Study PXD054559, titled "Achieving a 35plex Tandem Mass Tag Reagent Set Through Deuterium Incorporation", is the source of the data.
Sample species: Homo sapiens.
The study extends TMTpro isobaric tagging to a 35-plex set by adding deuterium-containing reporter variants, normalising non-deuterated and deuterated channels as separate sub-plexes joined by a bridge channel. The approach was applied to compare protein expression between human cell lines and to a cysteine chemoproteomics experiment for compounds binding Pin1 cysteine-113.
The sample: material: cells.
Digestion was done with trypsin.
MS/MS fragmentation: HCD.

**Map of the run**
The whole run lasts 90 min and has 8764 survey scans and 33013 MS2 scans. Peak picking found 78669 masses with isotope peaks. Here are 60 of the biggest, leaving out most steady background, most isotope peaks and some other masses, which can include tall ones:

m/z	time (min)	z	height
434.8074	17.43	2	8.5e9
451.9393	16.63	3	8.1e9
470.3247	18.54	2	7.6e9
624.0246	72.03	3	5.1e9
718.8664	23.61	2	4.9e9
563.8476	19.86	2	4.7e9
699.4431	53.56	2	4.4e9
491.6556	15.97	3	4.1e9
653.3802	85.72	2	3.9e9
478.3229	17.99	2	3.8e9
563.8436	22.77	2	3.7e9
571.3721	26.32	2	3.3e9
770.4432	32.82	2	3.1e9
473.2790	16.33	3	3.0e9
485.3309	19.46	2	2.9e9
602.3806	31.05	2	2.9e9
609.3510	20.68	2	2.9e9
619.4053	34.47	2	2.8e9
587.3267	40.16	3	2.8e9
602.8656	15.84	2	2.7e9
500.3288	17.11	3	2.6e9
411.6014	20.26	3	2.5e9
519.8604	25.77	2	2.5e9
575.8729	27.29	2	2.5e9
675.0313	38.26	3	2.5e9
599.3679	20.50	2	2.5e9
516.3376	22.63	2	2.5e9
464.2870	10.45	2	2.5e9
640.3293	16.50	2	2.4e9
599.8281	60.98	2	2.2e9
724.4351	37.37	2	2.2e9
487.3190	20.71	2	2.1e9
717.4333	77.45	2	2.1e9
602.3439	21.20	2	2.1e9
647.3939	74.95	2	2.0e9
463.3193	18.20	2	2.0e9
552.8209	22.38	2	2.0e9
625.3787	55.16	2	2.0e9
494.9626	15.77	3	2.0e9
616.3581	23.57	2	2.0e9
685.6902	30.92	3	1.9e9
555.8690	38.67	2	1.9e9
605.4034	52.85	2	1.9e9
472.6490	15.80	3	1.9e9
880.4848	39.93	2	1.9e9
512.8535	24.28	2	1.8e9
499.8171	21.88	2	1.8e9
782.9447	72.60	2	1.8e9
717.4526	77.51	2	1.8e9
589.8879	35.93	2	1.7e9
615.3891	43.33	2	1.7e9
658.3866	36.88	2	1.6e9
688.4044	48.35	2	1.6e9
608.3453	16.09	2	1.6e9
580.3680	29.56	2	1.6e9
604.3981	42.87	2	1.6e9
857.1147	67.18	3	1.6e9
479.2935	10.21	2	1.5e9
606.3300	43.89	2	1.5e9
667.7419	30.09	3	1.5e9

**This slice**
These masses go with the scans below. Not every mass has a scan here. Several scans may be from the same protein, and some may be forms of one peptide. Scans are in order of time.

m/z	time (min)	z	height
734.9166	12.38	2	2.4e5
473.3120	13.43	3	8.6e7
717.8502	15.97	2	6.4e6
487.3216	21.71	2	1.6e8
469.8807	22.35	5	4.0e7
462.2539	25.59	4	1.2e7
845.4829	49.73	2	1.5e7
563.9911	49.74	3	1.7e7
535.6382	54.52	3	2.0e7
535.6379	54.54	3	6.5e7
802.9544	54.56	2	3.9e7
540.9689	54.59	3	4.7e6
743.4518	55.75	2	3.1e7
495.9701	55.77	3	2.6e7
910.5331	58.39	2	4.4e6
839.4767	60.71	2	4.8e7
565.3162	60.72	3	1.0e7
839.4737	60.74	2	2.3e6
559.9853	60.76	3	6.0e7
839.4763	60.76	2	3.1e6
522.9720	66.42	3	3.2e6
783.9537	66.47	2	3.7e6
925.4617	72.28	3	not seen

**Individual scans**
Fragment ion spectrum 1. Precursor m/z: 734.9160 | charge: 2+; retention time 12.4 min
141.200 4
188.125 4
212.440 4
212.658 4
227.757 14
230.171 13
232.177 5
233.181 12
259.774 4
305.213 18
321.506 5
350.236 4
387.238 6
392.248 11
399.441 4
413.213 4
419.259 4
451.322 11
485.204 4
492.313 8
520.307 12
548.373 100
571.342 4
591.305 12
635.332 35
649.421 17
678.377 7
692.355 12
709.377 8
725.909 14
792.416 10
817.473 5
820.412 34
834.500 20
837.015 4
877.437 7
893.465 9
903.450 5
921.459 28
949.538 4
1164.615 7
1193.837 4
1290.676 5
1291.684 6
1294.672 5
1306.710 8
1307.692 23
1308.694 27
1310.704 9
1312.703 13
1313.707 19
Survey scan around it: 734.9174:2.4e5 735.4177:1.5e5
Plausible peptides:
1. [TMTpro]-SGADGQTPK[TMTpro], 99%
Protein: Trans-Golgi network integral membrane protein 2 (TGOLN2, O43493)
What each peak is:
305.213 → intact tag
392.248 → b1
451.322 → y1
492.313 → a3
520.307 → b3
548.373 → y2
635.332 → b4
649.421 → y3
692.355 → b5
725.909 → precursor-H2O^2
792.416 → a6
817.473 → y5-NH3
820.412 → b6
834.500 → y5
893.465 → a7
903.450 → b7-H2O
921.459 → b7
949.538 → y6

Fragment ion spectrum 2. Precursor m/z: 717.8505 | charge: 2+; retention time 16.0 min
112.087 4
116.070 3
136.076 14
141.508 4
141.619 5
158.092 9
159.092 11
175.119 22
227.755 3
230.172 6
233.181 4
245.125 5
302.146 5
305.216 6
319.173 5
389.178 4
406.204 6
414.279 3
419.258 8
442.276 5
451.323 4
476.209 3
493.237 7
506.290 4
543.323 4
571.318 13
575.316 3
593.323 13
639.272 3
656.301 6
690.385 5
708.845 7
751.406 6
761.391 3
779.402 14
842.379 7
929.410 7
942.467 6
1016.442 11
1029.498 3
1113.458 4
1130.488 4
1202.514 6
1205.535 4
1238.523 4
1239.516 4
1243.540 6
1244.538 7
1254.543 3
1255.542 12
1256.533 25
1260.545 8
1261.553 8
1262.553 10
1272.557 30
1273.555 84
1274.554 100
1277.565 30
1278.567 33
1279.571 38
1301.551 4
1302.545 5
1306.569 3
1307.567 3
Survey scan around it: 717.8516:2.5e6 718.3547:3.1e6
Plausible peptides:
1. [TMTpro]-NSSWYSSGSR, 99%
Protein: Spermatogenesis-associated serine-rich protein 2 (SPATS2, Q86XZ4)
What each peak is:
112.087 → R-NH3 immonium
136.076 → Y immonium
158.092 → y1-NH3
159.092 → W immonium
175.119 → y1
245.125 → y2-NH3
302.146 → y3-NH3
305.216 → intact tag
319.173 → y3
389.178 → y4-NH3
406.204 → y4
419.258 → b1
476.209 → y5-NH3
493.237 → y5
506.290 → b2
575.316 → b3-H2O
593.323 → b3
639.272 → y6-NH3
656.301 → y6
708.845 → precursor-H2O^2
751.406 → a4
761.391 → b4-H2O
779.402 → b4
842.379 → y7
929.410 → y8
942.467 → b5
1016.442 → y9
1029.498 → b6

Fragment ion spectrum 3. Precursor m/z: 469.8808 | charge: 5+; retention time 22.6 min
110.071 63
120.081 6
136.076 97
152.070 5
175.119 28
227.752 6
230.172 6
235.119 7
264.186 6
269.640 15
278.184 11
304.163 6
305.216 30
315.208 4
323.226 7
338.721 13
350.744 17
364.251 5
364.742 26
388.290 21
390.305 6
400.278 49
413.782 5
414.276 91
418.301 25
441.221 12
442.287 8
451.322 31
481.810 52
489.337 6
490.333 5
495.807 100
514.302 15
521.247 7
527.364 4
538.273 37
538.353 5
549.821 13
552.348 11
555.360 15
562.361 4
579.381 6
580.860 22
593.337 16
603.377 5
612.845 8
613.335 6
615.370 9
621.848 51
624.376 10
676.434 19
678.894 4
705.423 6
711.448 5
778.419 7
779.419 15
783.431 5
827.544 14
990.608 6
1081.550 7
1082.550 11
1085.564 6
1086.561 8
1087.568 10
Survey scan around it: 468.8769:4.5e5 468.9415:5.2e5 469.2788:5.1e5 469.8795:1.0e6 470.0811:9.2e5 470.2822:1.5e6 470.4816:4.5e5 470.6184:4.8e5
Plausible peptides:
1. [TMTpro]-RPAVVYIGSAGK[TMTpro]PHER, 99%
Protein: Probable ATP-dependent RNA helicase DDX23 (DDX23, Q9BUQ8)
What each peak is:
110.071 → H immonium
136.076 → Y immonium
175.119 → y1
235.119 → int PH
269.640 → y4^2
304.163 → y2
305.216 → intact tag
315.208 → b3^2
364.742 → b4^2
414.276 → b5^2
441.221 → y3
490.333 → int GK[TMTpro]
495.807 → b6^2
514.302 → y6^2
521.247 → y4-NH3
538.273 → y4
549.821 → y7^2
552.348 → b7^2
580.860 → b8^2
593.337 → y8^2
603.377 → b12^3
612.845 → y9-H2O^2
613.335 → y9-NH3^2
615.370 → b9-H2O^2
621.848 → y9^2
624.376 → b9^2
711.448 → b4-NH3
827.544 → b5
990.608 → b6

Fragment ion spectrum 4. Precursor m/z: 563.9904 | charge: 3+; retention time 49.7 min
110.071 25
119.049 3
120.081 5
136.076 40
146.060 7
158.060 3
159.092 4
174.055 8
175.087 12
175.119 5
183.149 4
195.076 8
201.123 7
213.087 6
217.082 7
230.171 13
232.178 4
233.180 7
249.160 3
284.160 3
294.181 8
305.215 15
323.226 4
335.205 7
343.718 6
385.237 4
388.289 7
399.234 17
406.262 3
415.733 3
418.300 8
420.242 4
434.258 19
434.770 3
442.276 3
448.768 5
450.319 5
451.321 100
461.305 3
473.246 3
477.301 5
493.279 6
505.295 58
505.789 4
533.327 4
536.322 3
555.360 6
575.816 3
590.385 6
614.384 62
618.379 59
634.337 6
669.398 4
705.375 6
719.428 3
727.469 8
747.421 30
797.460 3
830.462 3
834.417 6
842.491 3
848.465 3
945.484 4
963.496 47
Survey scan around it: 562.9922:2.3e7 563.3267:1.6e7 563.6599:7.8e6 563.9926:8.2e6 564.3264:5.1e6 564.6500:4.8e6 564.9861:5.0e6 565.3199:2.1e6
Plausible peptides:
1. [TMTpro]-EALETDLYK[TMTpro], 99%
Protein: DNA repair protein XRCC4 (XRCC4, Q13426)
What each peak is:
136.076 → Y immonium
217.082 → int TD
305.215 → intact tag
406.262 → a1
434.258 → b1
451.321 → y1
477.301 → a2
505.295 → b2
590.385 → a3
614.384 → y2
618.379 → b3
719.428 → a4
727.469 → y3
747.421 → b4
830.462 → b5-H2O
842.491 → y4
848.465 → b5
945.484 → b6-H2O
963.496 → b6

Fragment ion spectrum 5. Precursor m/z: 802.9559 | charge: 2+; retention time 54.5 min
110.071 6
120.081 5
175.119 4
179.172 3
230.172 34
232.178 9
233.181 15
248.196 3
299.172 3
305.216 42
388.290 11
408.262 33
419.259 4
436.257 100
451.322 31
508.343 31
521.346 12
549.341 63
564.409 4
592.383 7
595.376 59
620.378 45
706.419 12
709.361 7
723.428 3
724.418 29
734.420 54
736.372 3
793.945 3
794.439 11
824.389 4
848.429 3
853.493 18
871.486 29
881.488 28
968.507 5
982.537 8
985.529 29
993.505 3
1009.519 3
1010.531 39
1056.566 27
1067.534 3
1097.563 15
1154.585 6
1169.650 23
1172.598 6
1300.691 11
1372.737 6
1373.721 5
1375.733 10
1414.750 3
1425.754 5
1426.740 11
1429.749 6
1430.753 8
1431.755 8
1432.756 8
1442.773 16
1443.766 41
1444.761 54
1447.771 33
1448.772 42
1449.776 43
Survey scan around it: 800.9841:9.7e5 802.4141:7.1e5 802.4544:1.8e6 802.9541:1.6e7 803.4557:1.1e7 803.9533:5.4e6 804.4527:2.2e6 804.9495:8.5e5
Plausible peptides:
1. [TMTpro]-MLANFESGK[TMTpro], 99%
Protein: Probable ATP-dependent RNA helicase DDX23 (DDX23, Q9BUQ8)
What each peak is:
120.081 → F immonium
299.172 → int LAN
305.216 → intact tag
408.262 → a1
436.257 → b1
451.322 → y1
508.343 → y2
521.346 → a2
549.341 → b2
592.383 → a3
595.376 → y3
620.378 → b3
724.418 → y4
734.420 → b4
793.945 → precursor-H2O^2
794.439 → precursor-NH3^2
853.493 → a5
871.486 → y5
881.488 → b5
968.507 → y6-NH3
982.537 → a6
985.529 → y6
993.505 → b6-NH3
1010.531 → b6
1056.566 → y7
1097.563 → b7
1154.585 → b8
1169.650 → y8

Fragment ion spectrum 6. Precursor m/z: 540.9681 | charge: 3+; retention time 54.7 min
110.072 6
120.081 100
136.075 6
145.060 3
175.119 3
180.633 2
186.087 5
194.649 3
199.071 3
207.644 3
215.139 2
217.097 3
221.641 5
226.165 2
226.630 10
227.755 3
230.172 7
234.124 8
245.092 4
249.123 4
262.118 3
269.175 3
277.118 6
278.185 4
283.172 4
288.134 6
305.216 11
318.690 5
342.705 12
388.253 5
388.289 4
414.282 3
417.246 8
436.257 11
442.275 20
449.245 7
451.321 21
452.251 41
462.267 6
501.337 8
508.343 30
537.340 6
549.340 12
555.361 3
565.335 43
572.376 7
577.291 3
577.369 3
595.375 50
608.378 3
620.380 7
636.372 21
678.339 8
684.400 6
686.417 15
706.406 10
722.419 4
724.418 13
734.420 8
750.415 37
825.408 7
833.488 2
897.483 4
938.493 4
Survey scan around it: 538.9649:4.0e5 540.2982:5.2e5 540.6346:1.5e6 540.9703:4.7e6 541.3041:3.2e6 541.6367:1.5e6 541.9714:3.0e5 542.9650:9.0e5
Relative to scan 5, the neutral mass is about 15.99 Da heavier. Shared peaks include that scan's y1, y2, y3 and y4. Shifted by that mass: that scan's b1 to 452.251, b2 to 565.335, b3 to 636.372, b4 to 750.415, b5 to 897.483.
Plausible peptides:
1. [TMTpro]-M[Oxidation]LANFESGK[TMTpro], 99%
Protein: Probable ATP-dependent RNA helicase DDX23 (DDX23, Q9BUQ8)
What each peak is:
120.081 → F immonium
145.060 → int SG
186.087 → int AN
226.165 → y1^2
234.124 → int NF-CO
249.123 → int FE-CO
262.118 → int NF
277.118 → int FE
305.216 → intact tag
451.321 → y1
452.251 → b1
501.337 → b2-CH4SO
508.343 → y2
537.340 → a2
565.335 → b2
572.376 → b3-CH4SO
577.369 → y3-H2O
595.375 → y3
608.378 → a3
636.372 → b3
686.417 → b4-CH4SO
706.406 → y4-H2O
722.419 → a4
724.418 → y4
750.415 → b4
833.488 → b5-CH4SO
897.483 → b5
Likely interfering peptide: [TMTpro]-HIEIFTDLSSR, charge 3, m/z 541.30; its peaks: y1 175.119, y4 462.267, b2 555.361, y5 577.291, y6 678.339, b3 684.400, y7 825.408, y8 938.493

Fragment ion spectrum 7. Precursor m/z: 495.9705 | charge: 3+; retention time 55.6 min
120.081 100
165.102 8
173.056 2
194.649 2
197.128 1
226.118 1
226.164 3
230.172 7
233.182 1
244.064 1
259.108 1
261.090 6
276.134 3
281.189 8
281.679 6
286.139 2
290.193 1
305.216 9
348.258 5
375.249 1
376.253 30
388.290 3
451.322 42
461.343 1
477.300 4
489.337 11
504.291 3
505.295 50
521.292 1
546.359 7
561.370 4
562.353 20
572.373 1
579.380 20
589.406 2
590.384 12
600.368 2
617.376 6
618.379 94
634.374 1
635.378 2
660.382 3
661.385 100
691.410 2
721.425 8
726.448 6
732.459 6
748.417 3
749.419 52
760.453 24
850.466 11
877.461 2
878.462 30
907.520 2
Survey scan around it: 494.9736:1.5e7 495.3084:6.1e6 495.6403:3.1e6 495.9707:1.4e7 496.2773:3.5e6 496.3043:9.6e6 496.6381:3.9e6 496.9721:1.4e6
Plausible peptides:
1. [TMTpro]-AIGDVFQK[TMTpro], 99%
Protein: Protein phosphatase 1F (PPM1F, P49593)
What each peak is:
120.081 → F immonium
173.056 → int GD
226.164 → y1^2
276.134 → int FQ
281.679 → y2-NH3^2
286.139 → int IGD
290.193 → y2^2
305.216 → intact tag
348.258 → a1
376.253 → b1
451.322 → y1
461.343 → a2
489.337 → b2
546.359 → b3
561.370 → y2-H2O
562.353 → y2-NH3
579.380 → y2
661.385 → b4
726.448 → y3
732.459 → a5
760.453 → b5
907.520 → b6

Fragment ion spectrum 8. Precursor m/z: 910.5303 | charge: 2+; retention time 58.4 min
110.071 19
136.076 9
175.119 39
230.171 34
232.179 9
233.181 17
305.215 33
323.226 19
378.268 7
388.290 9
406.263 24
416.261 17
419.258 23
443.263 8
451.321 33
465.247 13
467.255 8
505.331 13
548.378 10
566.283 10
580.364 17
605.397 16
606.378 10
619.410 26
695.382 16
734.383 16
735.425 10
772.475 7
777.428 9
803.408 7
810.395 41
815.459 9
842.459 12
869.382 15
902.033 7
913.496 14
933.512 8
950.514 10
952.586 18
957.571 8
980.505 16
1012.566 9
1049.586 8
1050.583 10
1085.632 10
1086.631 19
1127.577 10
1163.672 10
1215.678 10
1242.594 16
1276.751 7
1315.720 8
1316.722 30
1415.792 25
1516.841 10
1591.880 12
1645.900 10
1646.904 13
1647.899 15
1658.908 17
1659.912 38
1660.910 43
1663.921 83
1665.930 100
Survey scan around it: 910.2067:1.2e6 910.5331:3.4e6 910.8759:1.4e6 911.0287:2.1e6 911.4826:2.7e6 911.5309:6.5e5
Plausible peptides:
1. [TMTpro]-TVTEQSVIIEQLR, 90%
Protein: Sodium channel and clathrin linker 1 (SCLT1, Q96NL6)
What each peak is:
175.119 → y1
305.215 → intact tag
378.268 → a1
406.263 → b1
416.261 → y3
505.331 → b2
606.378 → b3
735.425 → b4
950.514 → b6
957.571 → y8
1049.586 → b7
1050.583 → b7 13C
1085.632 → y9
1315.720 → y11

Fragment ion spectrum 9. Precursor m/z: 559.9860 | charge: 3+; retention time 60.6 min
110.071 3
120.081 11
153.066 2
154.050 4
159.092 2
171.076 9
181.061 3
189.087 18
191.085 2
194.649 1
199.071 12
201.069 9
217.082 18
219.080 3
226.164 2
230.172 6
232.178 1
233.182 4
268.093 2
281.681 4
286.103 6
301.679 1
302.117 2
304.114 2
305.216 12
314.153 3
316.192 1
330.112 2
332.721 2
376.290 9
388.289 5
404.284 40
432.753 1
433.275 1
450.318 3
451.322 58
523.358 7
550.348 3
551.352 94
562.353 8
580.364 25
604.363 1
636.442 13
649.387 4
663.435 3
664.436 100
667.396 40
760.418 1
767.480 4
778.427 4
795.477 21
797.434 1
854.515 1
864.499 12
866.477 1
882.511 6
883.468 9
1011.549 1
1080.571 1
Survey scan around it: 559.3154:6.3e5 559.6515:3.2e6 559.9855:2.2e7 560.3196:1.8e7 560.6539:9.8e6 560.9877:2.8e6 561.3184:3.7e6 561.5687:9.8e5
Plausible peptides:
1. [TMTpro]-VFLMSESEK[TMTpro], 99%
Protein: Probable ATP-dependent RNA helicase DDX23 (DDX23, Q9BUQ8)
What each peak is:
120.081 → F immonium
189.087 → int SE-CO
191.085 → int MS-CO
199.071 → int SE-H2O
201.069 → int MS-H2O
217.082 → int SE
219.080 → int MS
226.164 → y1^2
281.681 → y2-H2O^2
286.103 → int SES-H2O
304.114 → int SES
305.216 → intact tag
376.290 → a1
404.284 → b1
451.322 → y1
523.358 → a2
551.352 → b2
562.353 → y2-H2O
580.364 → y2
636.442 → a3
649.387 → y3-H2O
664.436 → b3
667.396 → y3
767.480 → a4
778.427 → y4-H2O
795.477 → b4
854.515 → a5
864.499 → b5-H2O
882.511 → b5
883.468 → y5
1011.549 → b6
1080.571 → b7-H2O

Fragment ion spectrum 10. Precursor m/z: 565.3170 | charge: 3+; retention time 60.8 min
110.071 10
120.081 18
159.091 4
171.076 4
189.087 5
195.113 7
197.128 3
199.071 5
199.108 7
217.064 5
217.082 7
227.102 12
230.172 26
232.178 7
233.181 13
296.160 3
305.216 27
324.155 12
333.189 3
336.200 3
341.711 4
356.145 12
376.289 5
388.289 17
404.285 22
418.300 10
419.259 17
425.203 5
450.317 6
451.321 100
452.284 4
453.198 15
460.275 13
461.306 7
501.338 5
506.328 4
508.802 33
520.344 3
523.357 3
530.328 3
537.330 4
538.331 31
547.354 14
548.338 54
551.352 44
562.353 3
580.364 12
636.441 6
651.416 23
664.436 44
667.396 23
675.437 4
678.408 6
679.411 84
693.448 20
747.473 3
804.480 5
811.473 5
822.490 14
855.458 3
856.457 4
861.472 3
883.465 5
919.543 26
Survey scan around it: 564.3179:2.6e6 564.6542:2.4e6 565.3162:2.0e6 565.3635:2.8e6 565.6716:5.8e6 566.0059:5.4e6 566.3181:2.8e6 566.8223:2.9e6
Relative to scan 9, this peptide measures about 15.99 Da heavier. Recurring here: scan 9's b1, b2, b3, y1, y2, y3 and y5. Shifted by that mass: scan 9's b4 to 811.473.
Plausible peptides:
1. [TMTpro]-VFLM[Oxidation]SESEK[TMTpro], 99%
Protein: Probable ATP-dependent RNA helicase DDX23 (DDX23, Q9BUQ8)
What each peak is:
120.081 → F immonium
305.216 → intact tag
376.289 → a1
404.285 → b1
451.321 → y1
523.357 → a2
551.352 → b2
562.353 → y2-H2O
580.364 → y2
636.441 → a3
664.436 → b3
667.396 → y3
747.473 → b4-CH4SO
811.473 → b4
883.465 → y5

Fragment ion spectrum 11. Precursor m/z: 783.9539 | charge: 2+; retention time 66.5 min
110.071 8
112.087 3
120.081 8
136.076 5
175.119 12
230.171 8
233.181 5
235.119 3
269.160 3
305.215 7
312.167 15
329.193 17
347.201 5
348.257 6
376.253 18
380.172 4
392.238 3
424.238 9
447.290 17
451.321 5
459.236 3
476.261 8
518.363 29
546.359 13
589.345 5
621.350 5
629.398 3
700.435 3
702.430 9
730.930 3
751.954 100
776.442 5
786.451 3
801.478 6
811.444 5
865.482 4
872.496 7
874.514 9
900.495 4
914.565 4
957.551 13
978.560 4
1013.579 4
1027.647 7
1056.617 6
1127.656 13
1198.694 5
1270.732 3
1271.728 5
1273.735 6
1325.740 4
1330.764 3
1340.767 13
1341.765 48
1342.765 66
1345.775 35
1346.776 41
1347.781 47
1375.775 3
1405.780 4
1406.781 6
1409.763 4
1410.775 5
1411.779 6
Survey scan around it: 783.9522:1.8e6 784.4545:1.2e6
Plausible peptides:
1. [TMTpro]-AAVM[Oxidation]ATLLFPGR, 99%
Protein: Methylthioribulose-1-phosphate dehydratase (APIP, Q96GX9)
What each peak is:
112.087 → R-NH3 immonium
120.081 → F immonium
175.119 → y1
305.215 → intact tag
312.167 → y3-NH3
329.193 → y3
348.257 → a1
376.253 → b1
447.290 → b2
459.236 → y4-NH3
476.261 → y4
518.363 → a3
546.359 → b3
589.345 → y5
629.398 → b4-CH4SO
700.435 → b5-CH4SO
702.430 → y6
751.954 → precursor-CH4SO^2
786.451 → y7-NH3
801.478 → b6-CH4SO
865.482 → b6
874.514 → y8
914.565 → b7-CH4SO
957.551 → y9-CH4SO
978.560 → b7
1027.647 → b8-CH4SO
1056.617 → y10-CH4SO
1127.656 → y11-CH4SO

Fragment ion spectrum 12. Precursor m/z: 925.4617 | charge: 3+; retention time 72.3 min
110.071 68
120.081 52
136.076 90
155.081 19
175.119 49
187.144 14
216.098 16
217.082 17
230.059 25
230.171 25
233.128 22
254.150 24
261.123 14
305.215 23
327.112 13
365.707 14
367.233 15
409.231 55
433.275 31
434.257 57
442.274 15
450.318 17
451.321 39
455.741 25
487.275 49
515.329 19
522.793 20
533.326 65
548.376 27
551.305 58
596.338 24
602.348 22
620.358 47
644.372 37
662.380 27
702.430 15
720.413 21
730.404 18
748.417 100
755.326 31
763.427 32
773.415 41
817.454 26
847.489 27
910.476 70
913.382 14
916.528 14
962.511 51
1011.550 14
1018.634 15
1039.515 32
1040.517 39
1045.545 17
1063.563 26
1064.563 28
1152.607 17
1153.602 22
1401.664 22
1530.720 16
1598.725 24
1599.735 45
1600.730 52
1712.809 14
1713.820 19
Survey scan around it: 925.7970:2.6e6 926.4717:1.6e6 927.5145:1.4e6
Plausible peptides: no reliable match

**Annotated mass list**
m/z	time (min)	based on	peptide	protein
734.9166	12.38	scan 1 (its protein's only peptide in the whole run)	[TMTpro]-SGADGQTPK[TMTpro]	TGOLN2 (rests on one peptide)
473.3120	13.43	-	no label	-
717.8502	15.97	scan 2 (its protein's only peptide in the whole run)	[TMTpro]-NSSWYSSGSR	SPATS2 (rests on one peptide)
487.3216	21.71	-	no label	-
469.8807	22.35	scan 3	[TMTpro]-RPAVVYIGSAGK[TMTpro]PHER	DDX23
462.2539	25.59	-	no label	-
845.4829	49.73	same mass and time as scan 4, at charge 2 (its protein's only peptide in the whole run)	[TMTpro]-EALETDLYK[TMTpro]	XRCC4 (rests on one peptide)
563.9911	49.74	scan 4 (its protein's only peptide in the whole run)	[TMTpro]-EALETDLYK[TMTpro]	XRCC4 (rests on one peptide)
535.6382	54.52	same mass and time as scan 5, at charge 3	[TMTpro]-MLANFESGK[TMTpro]	DDX23
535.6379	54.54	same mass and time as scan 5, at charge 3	[TMTpro]-MLANFESGK[TMTpro]	DDX23
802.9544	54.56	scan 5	[TMTpro]-MLANFESGK[TMTpro]	DDX23
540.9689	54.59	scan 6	[TMTpro]-M[Oxidation]LANFESGK[TMTpro]	DDX23
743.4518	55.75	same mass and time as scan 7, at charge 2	[TMTpro]-AIGDVFQK[TMTpro]	PPM1F
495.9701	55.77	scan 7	[TMTpro]-AIGDVFQK[TMTpro]	PPM1F
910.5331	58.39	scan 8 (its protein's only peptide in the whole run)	[TMTpro]-TVTEQSVIIEQLR	SCLT1 (rests on one peptide)
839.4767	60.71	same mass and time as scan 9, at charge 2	[TMTpro]-VFLMSESEK[TMTpro]	DDX23
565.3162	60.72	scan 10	[TMTpro]-VFLM[Oxidation]SESEK[TMTpro]	DDX23
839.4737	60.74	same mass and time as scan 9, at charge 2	[TMTpro]-VFLMSESEK[TMTpro]	DDX23
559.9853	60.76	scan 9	[TMTpro]-VFLMSESEK[TMTpro]	DDX23
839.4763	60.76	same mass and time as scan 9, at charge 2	[TMTpro]-VFLMSESEK[TMTpro]	DDX23
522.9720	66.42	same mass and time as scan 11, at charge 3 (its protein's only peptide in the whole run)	[TMTpro]-AAVM[Oxidation]ATLLFPGR	APIP (rests on one peptide)
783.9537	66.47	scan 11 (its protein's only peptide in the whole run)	[TMTpro]-AAVM[Oxidation]ATLLFPGR	APIP (rests on one peptide)
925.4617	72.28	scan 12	no label	-

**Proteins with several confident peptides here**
- Scans 3, 5, 6, 9 and 10: 3 peptides of Probable ATP-dependent RNA helicase DDX23 (DDX23, Q9BUQ8). These scans cover residues 588-596, 623-638 and 643-651 of its 820 residues.